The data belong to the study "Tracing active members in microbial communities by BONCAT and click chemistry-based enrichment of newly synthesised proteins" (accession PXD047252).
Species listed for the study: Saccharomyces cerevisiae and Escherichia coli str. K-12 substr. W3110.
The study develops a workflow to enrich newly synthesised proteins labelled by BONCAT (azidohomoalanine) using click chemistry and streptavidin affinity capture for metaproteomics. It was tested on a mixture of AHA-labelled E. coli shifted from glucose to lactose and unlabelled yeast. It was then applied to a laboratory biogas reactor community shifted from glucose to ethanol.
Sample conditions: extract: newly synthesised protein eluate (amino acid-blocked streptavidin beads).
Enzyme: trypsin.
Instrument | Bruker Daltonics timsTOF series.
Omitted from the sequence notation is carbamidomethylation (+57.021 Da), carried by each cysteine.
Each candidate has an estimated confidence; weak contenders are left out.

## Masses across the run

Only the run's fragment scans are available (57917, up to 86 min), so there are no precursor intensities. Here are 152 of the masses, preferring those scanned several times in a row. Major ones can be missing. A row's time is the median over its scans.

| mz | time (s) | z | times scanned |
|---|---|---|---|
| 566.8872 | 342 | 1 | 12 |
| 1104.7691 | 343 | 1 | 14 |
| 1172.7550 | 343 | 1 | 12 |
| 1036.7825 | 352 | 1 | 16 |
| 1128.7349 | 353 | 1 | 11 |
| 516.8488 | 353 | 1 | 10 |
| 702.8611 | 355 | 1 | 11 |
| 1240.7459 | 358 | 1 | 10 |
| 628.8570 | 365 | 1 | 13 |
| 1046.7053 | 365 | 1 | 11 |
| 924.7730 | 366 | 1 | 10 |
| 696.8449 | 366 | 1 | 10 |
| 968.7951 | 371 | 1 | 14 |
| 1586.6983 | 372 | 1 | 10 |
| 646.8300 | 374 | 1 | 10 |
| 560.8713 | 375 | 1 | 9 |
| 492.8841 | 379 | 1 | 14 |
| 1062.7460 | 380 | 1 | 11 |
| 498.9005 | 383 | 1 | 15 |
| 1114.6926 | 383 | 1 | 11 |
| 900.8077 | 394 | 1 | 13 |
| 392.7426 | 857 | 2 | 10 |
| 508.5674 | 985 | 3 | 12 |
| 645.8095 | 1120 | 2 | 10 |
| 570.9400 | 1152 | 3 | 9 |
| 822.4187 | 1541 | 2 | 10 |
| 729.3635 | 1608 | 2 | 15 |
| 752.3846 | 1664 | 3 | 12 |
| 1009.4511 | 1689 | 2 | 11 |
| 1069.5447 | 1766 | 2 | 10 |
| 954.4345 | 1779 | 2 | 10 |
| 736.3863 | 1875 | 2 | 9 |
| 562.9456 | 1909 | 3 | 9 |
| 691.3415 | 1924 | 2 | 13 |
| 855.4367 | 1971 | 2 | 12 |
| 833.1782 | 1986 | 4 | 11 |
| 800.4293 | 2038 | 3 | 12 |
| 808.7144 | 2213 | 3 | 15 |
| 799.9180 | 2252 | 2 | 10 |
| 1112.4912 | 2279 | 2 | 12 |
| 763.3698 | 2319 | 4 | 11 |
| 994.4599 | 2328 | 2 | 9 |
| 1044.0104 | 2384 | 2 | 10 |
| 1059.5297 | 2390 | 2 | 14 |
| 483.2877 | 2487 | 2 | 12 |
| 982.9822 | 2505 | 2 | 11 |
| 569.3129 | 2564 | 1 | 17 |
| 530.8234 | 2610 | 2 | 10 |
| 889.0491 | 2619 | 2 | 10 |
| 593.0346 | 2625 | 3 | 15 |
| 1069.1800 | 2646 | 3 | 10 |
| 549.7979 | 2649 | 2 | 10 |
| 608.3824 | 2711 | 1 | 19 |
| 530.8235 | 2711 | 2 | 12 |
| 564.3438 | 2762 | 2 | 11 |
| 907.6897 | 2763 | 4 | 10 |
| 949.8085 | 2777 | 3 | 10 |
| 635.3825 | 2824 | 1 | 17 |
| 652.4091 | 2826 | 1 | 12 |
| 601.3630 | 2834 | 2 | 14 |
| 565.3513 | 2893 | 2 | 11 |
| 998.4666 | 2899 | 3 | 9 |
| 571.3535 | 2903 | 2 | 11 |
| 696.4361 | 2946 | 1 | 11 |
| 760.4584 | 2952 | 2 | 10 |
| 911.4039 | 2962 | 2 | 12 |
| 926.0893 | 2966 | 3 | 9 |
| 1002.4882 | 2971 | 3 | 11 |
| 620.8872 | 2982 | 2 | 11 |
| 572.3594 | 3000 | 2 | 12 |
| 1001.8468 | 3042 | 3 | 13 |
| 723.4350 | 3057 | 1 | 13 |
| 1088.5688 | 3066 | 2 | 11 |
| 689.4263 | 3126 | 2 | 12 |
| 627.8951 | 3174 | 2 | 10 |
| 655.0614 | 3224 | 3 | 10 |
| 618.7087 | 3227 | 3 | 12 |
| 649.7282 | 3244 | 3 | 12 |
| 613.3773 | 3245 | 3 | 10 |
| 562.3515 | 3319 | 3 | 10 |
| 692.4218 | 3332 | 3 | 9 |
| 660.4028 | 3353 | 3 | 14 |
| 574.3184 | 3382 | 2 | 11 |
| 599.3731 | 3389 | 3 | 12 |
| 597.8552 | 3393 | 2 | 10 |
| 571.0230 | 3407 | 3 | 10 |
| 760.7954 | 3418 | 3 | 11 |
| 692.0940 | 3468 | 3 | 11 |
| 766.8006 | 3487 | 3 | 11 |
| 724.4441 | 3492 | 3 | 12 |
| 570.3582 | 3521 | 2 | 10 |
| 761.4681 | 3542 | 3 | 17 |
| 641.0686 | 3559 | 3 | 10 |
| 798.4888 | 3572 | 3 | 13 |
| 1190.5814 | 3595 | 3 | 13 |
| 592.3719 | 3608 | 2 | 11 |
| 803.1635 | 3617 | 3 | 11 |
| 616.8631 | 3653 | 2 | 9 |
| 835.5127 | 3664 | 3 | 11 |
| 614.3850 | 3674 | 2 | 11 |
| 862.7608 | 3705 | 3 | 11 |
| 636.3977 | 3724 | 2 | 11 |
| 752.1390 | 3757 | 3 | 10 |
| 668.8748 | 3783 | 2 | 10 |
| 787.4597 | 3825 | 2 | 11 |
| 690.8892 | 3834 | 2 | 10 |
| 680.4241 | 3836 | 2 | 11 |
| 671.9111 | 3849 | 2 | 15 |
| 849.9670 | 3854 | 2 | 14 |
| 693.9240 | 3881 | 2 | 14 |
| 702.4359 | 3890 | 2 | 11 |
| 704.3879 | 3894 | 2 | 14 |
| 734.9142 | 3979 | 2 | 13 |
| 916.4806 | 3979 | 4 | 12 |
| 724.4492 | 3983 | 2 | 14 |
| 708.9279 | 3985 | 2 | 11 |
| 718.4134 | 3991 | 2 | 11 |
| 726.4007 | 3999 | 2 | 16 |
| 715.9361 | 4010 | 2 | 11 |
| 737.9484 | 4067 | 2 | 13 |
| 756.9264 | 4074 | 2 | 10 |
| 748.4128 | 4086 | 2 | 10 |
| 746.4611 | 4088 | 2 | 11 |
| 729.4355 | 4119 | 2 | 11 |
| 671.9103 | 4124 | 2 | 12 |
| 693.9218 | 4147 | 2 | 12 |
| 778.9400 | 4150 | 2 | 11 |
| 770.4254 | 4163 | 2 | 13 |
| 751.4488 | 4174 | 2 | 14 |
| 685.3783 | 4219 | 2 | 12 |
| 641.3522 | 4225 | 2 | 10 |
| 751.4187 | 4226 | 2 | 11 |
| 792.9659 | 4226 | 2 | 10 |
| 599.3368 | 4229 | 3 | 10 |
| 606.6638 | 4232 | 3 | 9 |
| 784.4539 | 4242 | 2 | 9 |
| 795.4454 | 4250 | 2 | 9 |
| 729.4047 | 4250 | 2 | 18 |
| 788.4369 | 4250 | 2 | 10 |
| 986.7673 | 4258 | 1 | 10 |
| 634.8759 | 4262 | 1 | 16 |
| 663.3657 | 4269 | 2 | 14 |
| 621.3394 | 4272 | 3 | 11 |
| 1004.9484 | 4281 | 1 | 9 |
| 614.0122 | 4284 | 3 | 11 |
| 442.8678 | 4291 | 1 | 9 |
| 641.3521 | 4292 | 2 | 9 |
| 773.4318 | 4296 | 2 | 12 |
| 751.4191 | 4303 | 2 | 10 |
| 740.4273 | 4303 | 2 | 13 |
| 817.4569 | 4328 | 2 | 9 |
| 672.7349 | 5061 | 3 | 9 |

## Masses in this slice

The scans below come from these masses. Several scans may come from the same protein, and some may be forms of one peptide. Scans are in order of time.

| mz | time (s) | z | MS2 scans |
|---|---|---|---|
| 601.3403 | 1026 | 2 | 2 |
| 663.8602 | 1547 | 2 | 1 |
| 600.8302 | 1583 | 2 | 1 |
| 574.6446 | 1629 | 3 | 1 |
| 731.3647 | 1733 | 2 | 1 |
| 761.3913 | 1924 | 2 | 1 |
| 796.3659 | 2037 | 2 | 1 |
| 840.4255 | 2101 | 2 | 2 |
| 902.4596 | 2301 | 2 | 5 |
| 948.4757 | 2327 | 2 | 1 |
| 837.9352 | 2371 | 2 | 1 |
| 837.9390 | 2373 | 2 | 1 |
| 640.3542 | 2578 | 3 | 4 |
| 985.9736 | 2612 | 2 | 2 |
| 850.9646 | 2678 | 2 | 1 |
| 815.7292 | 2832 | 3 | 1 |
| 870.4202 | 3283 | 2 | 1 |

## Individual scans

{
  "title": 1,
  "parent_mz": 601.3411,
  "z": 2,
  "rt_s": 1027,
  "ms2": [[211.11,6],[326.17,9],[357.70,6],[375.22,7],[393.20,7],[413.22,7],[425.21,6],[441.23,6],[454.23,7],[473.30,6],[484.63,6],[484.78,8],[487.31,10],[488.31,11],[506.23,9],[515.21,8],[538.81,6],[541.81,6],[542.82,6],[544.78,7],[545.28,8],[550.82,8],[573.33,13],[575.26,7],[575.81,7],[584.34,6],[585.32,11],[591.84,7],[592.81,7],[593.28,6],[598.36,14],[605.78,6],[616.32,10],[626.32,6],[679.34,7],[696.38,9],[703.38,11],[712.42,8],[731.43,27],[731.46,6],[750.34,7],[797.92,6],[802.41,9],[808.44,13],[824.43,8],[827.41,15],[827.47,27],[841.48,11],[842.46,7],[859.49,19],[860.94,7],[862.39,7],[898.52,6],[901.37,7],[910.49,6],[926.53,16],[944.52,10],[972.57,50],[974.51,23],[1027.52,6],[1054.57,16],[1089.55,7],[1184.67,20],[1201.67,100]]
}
Assigned peaks: y3 (375.22), y4 (488.31), y6 (731.43), y7 (859.49), y8 (972.57), y9++ (550.82), b7 (827.47), b8 (926.53), y5-H2O (585.32), y7-H2O (841.48), y7-NH3 (842.46), y9-H2O++ (541.81), b3-NH3 (326.17), b4-NH3 (454.23), b6-H2O (696.38)
Best candidate: TQLQKDIVEK [almost certain]

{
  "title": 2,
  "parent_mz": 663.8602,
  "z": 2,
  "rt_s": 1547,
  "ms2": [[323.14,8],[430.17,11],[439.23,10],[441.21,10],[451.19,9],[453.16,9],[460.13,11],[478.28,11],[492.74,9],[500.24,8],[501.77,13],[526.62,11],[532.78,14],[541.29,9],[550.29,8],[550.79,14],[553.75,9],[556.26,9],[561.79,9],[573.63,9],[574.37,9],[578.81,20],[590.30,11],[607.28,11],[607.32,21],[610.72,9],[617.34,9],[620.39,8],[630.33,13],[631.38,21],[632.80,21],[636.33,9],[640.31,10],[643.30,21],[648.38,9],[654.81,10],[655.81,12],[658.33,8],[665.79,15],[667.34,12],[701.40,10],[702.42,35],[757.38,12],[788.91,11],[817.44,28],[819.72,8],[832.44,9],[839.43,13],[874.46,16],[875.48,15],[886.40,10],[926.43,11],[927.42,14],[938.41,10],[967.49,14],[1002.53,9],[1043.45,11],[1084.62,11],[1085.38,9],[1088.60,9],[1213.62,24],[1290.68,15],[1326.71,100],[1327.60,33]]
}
Assigned peaks: y5 (574.37), y6 (631.38), y7 (702.42), y8 (817.44), y9 (874.46), y10 (1002.53), y10++ (501.77), y11++ (550.29), y12++ (578.81), y13 (1213.62), y13++ (607.32), b11 (967.49), y11-H2O++ (541.29), b7-H2O (607.28), prec (1326.71)
Best candidate: IGGPQGDAGLTGRK [almost certain]

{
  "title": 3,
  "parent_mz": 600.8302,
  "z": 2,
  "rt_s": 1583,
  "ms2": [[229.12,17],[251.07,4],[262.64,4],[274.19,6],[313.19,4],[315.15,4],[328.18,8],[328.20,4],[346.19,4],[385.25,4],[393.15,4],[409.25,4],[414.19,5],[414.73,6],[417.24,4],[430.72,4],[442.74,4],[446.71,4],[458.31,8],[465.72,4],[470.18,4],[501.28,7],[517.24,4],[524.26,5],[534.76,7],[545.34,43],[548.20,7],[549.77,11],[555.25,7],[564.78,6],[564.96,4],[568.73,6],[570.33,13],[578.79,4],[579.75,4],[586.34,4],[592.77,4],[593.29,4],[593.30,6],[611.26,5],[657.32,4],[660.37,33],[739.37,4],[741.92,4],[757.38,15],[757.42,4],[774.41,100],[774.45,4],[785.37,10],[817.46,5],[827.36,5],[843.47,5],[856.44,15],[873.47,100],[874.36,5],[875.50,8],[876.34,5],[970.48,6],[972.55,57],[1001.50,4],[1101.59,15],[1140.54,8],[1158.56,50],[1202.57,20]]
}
Assigned peaks: y2 (274.19), y5 (545.34), y6 (660.37), y7 (774.41), y8 (873.47), y9 (972.55), y10 (1101.59), b2 (229.12), b3 (328.18), y7-NH3 (757.38), y8-NH3 (856.44), b5-NH3 (524.26)
Best candidate: VEVVNDSALVR [almost certain]

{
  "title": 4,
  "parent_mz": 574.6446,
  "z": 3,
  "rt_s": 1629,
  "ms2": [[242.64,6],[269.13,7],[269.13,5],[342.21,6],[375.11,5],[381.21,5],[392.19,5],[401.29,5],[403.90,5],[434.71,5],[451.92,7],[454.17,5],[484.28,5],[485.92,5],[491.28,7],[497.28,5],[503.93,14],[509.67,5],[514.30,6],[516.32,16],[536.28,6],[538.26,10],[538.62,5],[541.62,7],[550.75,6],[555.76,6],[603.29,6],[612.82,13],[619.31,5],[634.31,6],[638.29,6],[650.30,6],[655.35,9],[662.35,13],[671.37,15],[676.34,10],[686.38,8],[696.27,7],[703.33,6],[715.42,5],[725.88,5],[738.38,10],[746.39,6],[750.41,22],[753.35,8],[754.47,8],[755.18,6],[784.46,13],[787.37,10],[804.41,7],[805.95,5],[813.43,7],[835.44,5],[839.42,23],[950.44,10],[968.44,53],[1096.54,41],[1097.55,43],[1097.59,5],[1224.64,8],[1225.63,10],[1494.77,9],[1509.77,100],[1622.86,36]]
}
Assigned peaks: y3 (401.29), y4 (516.32), y5 (676.34), y6 (839.42), y7 (968.44), y8 (1096.54), y9 (1224.64), y9++ (612.82), y10++ (662.35), y12 (1509.77), y12+++ (503.93), y13 (1622.86), y13+++ (541.62), y7-H2O (950.44), y12-H2O++ (746.39), b4-H2O (381.21), y8 M+1 (1097.55), y9 M+1 (1225.63)
Best candidate: VLGEVKKEYCDLLR [almost certain]

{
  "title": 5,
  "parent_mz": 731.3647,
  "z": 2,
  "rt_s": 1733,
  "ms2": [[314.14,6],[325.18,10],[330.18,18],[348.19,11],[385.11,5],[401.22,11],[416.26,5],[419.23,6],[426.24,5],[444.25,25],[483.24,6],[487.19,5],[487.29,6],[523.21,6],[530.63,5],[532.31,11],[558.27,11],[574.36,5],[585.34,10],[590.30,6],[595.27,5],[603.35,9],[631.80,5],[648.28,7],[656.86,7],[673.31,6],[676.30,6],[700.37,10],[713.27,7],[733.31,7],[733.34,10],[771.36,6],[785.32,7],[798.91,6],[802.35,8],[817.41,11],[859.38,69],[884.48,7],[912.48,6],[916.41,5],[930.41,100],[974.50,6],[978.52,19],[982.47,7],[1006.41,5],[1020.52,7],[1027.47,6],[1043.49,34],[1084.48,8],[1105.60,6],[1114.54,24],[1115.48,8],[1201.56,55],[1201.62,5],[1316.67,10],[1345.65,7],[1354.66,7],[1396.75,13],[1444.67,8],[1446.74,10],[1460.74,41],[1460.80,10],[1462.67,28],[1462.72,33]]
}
Assigned peaks: y4 (444.25), y6 (673.31), y7 (802.35), y8 (859.38), y9 (930.41), y10 (1043.49), y11 (1114.54), y12 (1201.56), b3 (348.19), b4 (419.23), b5 (532.31), b6 (603.35), y4-H2O (426.24), y7-NH3 (785.32), b3-H2O (330.18), b4-H2O (401.22), b6-H2O (585.34)
Best candidate: FLSALAGENDPEAK [almost certain]

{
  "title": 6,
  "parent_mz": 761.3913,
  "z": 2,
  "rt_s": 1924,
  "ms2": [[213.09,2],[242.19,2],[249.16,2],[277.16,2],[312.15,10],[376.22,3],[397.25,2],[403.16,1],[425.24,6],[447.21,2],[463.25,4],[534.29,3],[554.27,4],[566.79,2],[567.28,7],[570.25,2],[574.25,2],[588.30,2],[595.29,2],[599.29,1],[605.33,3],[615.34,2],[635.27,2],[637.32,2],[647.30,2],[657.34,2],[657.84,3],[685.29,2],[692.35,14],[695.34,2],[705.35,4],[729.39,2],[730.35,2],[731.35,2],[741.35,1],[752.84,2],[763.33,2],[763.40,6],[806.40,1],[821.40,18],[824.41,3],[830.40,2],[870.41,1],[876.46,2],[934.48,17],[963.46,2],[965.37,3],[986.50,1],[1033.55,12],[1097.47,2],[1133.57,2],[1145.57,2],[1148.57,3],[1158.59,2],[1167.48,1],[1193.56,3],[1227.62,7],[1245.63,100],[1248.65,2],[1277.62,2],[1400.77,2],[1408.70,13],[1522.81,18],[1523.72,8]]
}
Assigned peaks: y4 (376.22), y5 (463.25), y6 (534.29), y7 (605.33), y8 (692.35), y9 (821.40), y10 (934.48), y11 (1033.55), y12 (1148.57), y13 (1245.63), y14 (1408.70), b2 (277.16), b5 (588.30), y13-H2O (1227.62), a2 (249.16), int(PD) (213.09), int(PDV) (312.15), int(PDVI) (425.24)
Best candidate: IYPDVIESAASATGK [almost certain]

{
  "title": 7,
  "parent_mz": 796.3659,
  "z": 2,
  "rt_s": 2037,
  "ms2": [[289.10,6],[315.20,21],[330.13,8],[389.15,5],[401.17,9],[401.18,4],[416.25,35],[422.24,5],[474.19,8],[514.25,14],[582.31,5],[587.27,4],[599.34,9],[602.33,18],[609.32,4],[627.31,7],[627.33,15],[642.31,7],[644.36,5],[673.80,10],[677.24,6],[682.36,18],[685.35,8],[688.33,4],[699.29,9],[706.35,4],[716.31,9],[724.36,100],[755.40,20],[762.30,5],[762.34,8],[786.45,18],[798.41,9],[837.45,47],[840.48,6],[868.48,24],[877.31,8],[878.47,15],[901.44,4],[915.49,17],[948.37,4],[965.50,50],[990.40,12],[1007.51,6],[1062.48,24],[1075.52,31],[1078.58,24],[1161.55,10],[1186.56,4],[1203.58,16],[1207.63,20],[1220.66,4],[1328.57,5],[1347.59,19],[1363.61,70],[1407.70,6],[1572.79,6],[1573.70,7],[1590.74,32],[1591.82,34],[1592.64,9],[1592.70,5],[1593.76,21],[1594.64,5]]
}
Assigned peaks: y3 (315.20), y4 (416.25), y5 (602.33), y7 (786.45), y8 (915.49), y9 (1075.52), y10 (1203.58), y11 (1363.61), b3 (389.15), b5 (677.24), b7 (877.31), b8 (990.40), y10-NH3 (1186.56), y11-NH3++ (673.80)
Best candidate: DICQCEALWTPAK [almost certain]
Apparently also in the isolation window: LAAEELQLPTSTYR (2+), giving b5 (514.25), y5 (627.31), b6 (627.33), y6 (724.36), y7 (837.45), b8 (868.48), y8 (965.50), y9 (1078.58), y10 (1207.63), y12 (1407.70)

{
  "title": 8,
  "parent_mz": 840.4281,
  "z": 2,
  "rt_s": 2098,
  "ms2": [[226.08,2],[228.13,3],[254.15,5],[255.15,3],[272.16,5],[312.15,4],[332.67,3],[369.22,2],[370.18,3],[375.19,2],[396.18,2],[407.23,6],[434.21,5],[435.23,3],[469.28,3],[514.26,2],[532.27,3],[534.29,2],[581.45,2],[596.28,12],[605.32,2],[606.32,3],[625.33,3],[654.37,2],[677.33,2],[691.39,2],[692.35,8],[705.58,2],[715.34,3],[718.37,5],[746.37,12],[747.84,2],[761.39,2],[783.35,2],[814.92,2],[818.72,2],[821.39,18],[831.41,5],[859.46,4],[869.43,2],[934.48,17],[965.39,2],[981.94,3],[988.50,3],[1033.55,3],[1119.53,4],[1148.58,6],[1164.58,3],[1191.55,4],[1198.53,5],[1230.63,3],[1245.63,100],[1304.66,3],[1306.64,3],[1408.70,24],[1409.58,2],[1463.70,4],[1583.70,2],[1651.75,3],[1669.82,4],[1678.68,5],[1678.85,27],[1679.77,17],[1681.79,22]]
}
Compared with scan 6, the neutral mass is about 158.07 Da heavier. The peaks in common include scan 6's y7, y8, y9, y10, y11, y12, y13 and y14. Moved by the same mass: that scan's b2 to 435.23 (b4 here), b5 to 746.37 (b7 here).
Assigned peaks: y6 (534.29), y7 (605.32), y8 (692.35), y9 (821.39), y10 (934.48), y11 (1033.55), y12 (1148.58), y13 (1245.63), y14 (1408.70), y15++ (761.39), b3 (272.16), b4 (435.23), b5 (532.27), b7 (746.37), b8 (859.46), b9 (988.50), b13 (1304.66), b3-H2O (254.15), b5-H2O (514.26), a4 (407.23), a7 (718.37), prec-H2O++ (831.41), int(PDV) (312.15)
Best candidate: GTIYPDVIESAASATGK [almost certain]

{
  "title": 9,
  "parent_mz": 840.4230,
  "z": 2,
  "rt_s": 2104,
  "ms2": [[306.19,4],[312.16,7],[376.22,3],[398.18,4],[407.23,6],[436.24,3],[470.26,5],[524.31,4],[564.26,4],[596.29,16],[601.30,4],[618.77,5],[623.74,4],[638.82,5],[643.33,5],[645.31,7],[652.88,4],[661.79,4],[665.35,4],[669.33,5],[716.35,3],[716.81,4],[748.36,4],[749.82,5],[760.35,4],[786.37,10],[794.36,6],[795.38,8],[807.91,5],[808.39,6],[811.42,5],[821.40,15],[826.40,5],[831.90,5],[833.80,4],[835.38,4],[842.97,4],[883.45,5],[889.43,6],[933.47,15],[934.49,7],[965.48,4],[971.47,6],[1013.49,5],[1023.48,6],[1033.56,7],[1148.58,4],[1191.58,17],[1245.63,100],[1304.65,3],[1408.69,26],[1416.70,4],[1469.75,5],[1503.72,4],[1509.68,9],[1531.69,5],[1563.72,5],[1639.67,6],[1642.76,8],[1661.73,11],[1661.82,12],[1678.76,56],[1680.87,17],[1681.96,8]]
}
The same precursor as scan 8 and at about the same time. The peaks in common include scan 8's b13, y9, y10, y11, y12, y13 and y14.
Assigned peaks: y4 (376.22), y9 (821.40), y10 (934.49), y11 (1033.56), y12 (1148.58), y13 (1245.63), y14 (1408.69), b13 (1304.65)
Best candidate: GTIYPDVIESAASATGK [more likely than not]

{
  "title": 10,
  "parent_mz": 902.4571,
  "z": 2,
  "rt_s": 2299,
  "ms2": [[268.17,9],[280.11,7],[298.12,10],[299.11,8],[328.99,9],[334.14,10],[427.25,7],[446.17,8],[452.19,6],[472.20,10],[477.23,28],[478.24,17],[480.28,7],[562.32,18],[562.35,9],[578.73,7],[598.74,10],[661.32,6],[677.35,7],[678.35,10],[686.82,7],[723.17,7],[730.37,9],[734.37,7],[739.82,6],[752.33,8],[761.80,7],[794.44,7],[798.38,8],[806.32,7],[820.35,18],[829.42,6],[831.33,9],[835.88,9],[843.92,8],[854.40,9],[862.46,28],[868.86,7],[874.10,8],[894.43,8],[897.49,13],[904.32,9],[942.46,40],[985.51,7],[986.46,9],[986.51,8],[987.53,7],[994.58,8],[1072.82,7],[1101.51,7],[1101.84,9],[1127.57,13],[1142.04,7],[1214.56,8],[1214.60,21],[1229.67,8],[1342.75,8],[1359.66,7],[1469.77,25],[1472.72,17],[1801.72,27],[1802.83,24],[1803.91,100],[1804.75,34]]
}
Assigned peaks: y2 (334.14), y8 (942.46), y10 (1127.57), y11 (1214.60), b4 (477.23), b6 (677.35), b7 (734.37), b8 (862.46), y15-H2O++ (843.92), prec (1803.91)
Best candidate: VVYDISGKPPATIEWE [highly likely]

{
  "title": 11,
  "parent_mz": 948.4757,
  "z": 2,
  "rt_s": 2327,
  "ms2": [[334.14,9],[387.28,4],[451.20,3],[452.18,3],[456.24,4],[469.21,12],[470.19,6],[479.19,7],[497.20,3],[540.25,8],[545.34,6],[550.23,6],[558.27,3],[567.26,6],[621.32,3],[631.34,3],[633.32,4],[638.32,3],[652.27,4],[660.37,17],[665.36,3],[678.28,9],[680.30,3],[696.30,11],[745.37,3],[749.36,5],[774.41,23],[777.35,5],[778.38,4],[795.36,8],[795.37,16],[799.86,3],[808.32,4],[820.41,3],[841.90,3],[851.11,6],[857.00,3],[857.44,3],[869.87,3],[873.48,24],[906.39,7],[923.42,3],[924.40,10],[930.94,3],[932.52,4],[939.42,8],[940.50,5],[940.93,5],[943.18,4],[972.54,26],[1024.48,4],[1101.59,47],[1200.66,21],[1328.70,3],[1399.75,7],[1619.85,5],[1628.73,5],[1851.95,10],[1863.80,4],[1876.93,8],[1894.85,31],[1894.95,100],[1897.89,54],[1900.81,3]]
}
Against scan 3, this peptide measures about 695.29 Da heavier. Shared peaks include that scan's y5, y6, y7, y8, y9 and y10. Moved by the same mass: that scan's b2 to 924.40 (b8 here).
Assigned peaks: y3 (387.28), y5 (545.34), y6 (660.37), y7 (774.41), y8 (873.48), y9 (972.54), y10 (1101.59), y11 (1200.66), y12 (1328.70), y13 (1399.75), y15 (1619.85), b3 (334.14), b4 (497.20), b6 (696.30), b7 (795.37), b8 (924.40), b4-H2O (479.19), b5-H2O (550.23), b6-H2O (678.28), b7-H2O (777.35), b8-H2O (906.39), a4 (469.21), int(QVEV) (456.24)
Best candidate: EFGYAQVEVVNDSALVR [almost certain]

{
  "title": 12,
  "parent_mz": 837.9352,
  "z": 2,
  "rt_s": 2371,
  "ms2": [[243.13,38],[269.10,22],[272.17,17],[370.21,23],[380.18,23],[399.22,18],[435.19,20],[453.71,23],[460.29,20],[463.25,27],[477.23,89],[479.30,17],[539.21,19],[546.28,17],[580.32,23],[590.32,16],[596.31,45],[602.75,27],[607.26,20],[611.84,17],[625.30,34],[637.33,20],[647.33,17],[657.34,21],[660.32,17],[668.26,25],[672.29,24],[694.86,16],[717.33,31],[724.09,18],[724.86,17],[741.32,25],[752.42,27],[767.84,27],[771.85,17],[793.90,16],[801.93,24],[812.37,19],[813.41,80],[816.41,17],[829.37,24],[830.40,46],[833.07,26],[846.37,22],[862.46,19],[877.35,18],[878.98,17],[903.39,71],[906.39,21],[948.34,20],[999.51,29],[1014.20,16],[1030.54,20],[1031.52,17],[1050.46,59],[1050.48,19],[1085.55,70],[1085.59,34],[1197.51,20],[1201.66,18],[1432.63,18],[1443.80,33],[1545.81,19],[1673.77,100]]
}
Assigned peaks: y7 (813.41), y10 (1085.55), y12++ (657.34), b4 (477.23), b5 (590.32), b8 (862.46)
Best candidate: VVYDISGKPPATIEW [about even]

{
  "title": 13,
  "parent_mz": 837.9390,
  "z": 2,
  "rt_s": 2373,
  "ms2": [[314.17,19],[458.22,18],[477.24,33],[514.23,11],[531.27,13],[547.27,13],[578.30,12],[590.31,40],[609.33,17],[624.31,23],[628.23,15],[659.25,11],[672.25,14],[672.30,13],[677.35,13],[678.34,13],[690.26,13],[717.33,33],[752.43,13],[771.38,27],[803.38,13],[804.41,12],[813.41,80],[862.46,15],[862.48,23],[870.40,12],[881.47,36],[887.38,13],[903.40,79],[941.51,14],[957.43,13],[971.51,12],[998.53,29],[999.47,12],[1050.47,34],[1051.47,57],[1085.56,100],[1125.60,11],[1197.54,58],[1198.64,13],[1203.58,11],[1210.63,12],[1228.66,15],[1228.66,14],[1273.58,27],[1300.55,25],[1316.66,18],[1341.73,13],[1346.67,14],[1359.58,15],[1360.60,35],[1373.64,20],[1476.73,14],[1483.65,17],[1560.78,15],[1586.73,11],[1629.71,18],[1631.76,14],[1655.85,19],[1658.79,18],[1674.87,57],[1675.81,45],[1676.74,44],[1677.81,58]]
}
Relative to scan 10, this peptide measures about 129.04 Da lighter. Shared peaks include that scan's b4, b6 and b8. Shifted by that mass: scan 10's y8 to 813.41 (y7 here), y10 to 998.53 (y9 here), y11 to 1085.56 (y10 here).
Assigned peaks: y7 (813.41), y8 (941.51), y9 (998.53), y10 (1085.56), y11 (1198.64), y13 (1476.73), b4 (477.24), b5 (590.31), b6 (677.35), b8 (862.46), b12 (1228.66), b13 (1341.73), b12-H2O (1210.63), prec (1674.87), int(PPATIE) (609.33)
Best candidate: VVYDISGKPPATIEW [almost certain]

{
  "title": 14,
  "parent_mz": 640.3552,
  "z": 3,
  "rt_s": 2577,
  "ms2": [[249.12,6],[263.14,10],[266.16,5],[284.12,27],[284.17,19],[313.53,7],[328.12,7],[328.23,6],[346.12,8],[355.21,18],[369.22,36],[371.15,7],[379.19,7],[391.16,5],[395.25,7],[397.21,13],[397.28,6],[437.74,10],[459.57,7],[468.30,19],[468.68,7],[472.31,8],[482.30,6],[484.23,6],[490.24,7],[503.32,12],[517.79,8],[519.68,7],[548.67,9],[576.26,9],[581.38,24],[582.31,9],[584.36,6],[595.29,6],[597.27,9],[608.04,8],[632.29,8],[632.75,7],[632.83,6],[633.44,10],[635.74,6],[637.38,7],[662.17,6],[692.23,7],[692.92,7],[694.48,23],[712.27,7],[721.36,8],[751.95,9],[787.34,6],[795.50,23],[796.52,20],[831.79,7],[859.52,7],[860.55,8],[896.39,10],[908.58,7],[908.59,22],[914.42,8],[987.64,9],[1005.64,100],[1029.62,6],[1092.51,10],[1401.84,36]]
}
Assigned peaks: y2 (284.17), y3 (355.21), y4 (468.30), y5 (581.38), y7 (795.50), y8 (908.59), y9 (1005.64), y9++ (503.32), y13 (1401.84), y14++ (751.95), b9 (914.42), y2-H2O (266.16), y9-H2O (987.64), y13-NH3++ (692.92), b9-H2O (896.39), int(PEG) (284.12), int(LTI) (328.23), int(TDE) (346.12), int(PEGL) (397.21)
Best candidate: ATDETPEGLPLTILLAHK [almost certain]

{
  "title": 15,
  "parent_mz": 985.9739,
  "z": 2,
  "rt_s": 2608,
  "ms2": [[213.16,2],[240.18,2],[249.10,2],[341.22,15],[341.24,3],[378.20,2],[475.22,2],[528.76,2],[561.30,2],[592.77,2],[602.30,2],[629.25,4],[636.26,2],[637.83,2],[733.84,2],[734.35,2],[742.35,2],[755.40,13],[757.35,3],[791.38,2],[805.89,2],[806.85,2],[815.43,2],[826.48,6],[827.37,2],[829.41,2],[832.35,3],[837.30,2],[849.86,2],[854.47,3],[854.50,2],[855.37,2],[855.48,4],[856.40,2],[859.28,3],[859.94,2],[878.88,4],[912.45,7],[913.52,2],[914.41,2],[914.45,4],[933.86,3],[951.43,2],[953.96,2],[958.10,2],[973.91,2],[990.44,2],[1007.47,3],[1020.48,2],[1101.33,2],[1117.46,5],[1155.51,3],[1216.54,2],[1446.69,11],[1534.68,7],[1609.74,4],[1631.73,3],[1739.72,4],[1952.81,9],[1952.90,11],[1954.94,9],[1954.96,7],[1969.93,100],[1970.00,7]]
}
Assigned peaks: y2 (249.10), y10 (1117.46), b2 (213.16), b4 (341.22), b8 (755.40), b9 (854.47), b15 (1446.69), b16 (1609.74), a9 (826.48)
Best candidate: LVGAPPGYVGYEEGGYLTE [highly likely]

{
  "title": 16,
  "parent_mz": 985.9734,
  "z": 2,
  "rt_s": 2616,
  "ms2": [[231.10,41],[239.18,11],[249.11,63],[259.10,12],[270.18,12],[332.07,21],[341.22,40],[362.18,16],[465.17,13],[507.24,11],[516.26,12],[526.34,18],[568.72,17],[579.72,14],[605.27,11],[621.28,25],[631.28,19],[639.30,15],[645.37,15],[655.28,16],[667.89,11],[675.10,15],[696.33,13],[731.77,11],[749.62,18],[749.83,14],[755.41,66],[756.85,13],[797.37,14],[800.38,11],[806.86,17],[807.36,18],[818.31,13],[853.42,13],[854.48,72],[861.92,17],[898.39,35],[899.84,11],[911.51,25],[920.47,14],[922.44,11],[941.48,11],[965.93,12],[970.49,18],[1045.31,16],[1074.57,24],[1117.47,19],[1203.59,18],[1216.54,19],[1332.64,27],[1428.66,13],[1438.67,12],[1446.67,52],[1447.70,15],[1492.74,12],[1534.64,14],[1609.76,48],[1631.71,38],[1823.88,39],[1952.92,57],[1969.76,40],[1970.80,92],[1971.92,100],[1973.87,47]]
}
Same precursor as scan 15 and at about the same time. Shared peaks include that scan's b4, b8, b9, b15, b16, y2 and y10.
Assigned peaks: y2 (249.11), y6 (639.30), y10 (1117.47), y11 (1216.54), b3 (270.18), b4 (341.22), b8 (755.41), b9 (854.48), b10 (911.51), b11 (1074.57), b12 (1203.59), b13 (1332.64), b15 (1446.67), b16 (1609.76), b18 (1823.88), y2-H2O (231.10), y4-H2O (507.24), y6-H2O (621.28), b15-H2O (1428.66)
Best candidate: LVGAPPGYVGYEEGGYLTE [almost certain]

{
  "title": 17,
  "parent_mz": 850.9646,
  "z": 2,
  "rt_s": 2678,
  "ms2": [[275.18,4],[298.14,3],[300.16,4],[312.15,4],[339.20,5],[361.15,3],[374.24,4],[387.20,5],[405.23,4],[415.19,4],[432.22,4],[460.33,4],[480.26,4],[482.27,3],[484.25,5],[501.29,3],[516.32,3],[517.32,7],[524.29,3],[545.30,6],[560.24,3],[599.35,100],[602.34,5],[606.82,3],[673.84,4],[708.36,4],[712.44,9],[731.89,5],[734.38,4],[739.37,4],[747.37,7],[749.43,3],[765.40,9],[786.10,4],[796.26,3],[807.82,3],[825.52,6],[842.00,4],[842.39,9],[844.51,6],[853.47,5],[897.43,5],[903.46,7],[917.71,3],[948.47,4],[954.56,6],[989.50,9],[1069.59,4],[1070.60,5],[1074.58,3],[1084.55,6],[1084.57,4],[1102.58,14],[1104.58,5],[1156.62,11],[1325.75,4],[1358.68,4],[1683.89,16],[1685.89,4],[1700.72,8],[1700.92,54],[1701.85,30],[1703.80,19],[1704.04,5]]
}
Assigned peaks: y3 (374.24), y5 (599.35), y6 (712.44), y7 (825.52), y8 (954.56), y9 (1069.59), y10 (1156.62), b4 (432.22), b5 (545.30), b7 (747.37), b9 (989.50), b10 (1102.58), b10-H2O (1084.57), a10 (1074.58), prec (1700.92), int(IPQ) (339.20), y9 M+1 (1070.60)
Best candidate: FGLNLSDELIPQVQK [almost certain]

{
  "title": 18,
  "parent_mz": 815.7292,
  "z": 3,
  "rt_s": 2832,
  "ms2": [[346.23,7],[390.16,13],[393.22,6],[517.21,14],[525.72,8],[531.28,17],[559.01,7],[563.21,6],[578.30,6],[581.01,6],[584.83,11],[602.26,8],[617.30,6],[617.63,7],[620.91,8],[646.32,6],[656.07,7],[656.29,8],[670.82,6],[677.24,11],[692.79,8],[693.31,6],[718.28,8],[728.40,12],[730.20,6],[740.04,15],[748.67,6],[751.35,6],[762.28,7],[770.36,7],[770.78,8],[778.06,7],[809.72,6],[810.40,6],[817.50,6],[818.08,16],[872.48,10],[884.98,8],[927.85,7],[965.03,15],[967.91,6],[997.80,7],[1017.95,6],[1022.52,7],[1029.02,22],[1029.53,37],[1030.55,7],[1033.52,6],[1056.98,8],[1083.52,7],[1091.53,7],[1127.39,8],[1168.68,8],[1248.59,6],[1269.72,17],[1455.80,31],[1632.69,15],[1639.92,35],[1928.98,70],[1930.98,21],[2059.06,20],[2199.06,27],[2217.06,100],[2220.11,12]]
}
Compared with scan 7, the neutral mass is about 853.45 Da heavier. Shared peaks include scan 7's b5. Shifted by that mass: scan 7's y3 to 1168.68 (y11 here), y4 to 1269.72 (y12 here), y5 to 1455.80 (y13 here), y7 to 1639.92 (y15 here), y9 to 1928.98 (y17 here).
Assigned peaks: y5 (531.28), y6 (646.32), y8 (872.48), y11 (1168.68), y11++ (584.83), y12 (1269.72), y13 (1455.80), y13++ (728.40), y15 (1639.92), y16++ (884.98), y17 (1928.98), y18++ (1029.02), y19 (2217.06), b4 (517.21), b5 (677.24), y19-H2O (2199.06), b19-H2O++ (1091.53), prec-H2O+++ (809.72)
Best candidate: DICQCEALWTPAKIIDDAVAR [almost certain]

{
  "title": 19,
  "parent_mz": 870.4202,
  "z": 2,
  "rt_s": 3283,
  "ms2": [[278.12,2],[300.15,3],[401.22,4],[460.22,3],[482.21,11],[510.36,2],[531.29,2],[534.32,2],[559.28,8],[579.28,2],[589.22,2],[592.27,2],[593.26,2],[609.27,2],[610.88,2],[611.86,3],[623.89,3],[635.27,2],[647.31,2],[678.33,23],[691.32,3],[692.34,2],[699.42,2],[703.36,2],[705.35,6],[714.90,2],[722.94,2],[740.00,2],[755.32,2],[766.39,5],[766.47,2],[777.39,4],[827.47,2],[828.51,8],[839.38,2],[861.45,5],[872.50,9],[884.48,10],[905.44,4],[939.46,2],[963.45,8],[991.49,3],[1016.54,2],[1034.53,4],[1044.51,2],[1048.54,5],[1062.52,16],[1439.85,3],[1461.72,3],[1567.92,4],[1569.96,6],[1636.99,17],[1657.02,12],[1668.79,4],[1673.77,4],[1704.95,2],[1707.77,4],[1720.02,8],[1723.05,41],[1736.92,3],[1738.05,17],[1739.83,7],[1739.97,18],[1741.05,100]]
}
Assigned peaks: y2 (278.12), y4 (482.21), y6 (678.33), y7 (777.39), y9 (905.44), y15 (1668.79), b4 (460.22), b5 (559.28), b9 (963.45), b10 (1062.52), b10-H2O (1044.51), a5 (531.29), a10 (1034.53), prec (1739.83)
Best candidate: APQYVFEAGVPVFGVC [almost certain]

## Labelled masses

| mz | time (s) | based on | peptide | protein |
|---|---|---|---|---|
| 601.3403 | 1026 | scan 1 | TQLQKDIVEK | SAM2 |
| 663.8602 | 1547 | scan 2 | IGGPQGDAGLTGRK | SAM2 (or a close relative) |
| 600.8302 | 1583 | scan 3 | VEVVNDSALVR | guaA |
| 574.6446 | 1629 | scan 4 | VLGEVKKEYCDLLR | guaA |
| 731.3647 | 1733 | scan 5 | FLSALAGENDPEAK | guaA |
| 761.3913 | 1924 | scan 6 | IYPDVIESAASATGK | guaA |
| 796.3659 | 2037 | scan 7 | DICQCEALWTPAK | guaA |
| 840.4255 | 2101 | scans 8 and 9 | GTIYPDVIESAASATGK | guaA |
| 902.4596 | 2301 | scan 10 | VVYDISGKPPATIEWE | guaA |
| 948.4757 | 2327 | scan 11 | EFGYAQVEVVNDSALVR | guaA |
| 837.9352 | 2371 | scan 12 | VVYDISGKPPATIEW (only a guess) | guaA, if the peptide is right |
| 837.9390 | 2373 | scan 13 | VVYDISGKPPATIEW | guaA |
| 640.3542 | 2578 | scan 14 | ATDETPEGLPLTILLAHK | SAM2 (or a close relative) |
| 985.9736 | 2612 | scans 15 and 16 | LVGAPPGYVGYEEGGYLTE | clpB |
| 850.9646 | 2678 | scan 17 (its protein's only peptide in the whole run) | FGLNLSDELIPQVQK | ybjI (rests on one peptide) |
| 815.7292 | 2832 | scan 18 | DICQCEALWTPAKIIDDAVAR | guaA |
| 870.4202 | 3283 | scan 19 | APQYVFEAGVPVFGVC | guaA |

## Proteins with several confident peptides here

- Scans 1, 2 and 14: 3 peptides of S-adenosylmethionine synthase 2 (SAM2, P19358, Saccharomyces cerevisiae). These scans cover residues 131-148, 209-218 and 241-254 of its 384 residues. 2 of the peptides could also come from a close relative.
- Scans 3, 4, 5, 6, 7, 8, 10, 11, 13, 18 and 19: 11 peptides of GMP synthase [glutamine-hydrolyzing] (guaA, P64295). These scans cover residues 71-86, 107-123, 200-220, 294-307, 335-351, 412-425 and 510-525 of its 525 residues. Scans 9 and 12 may belong here too.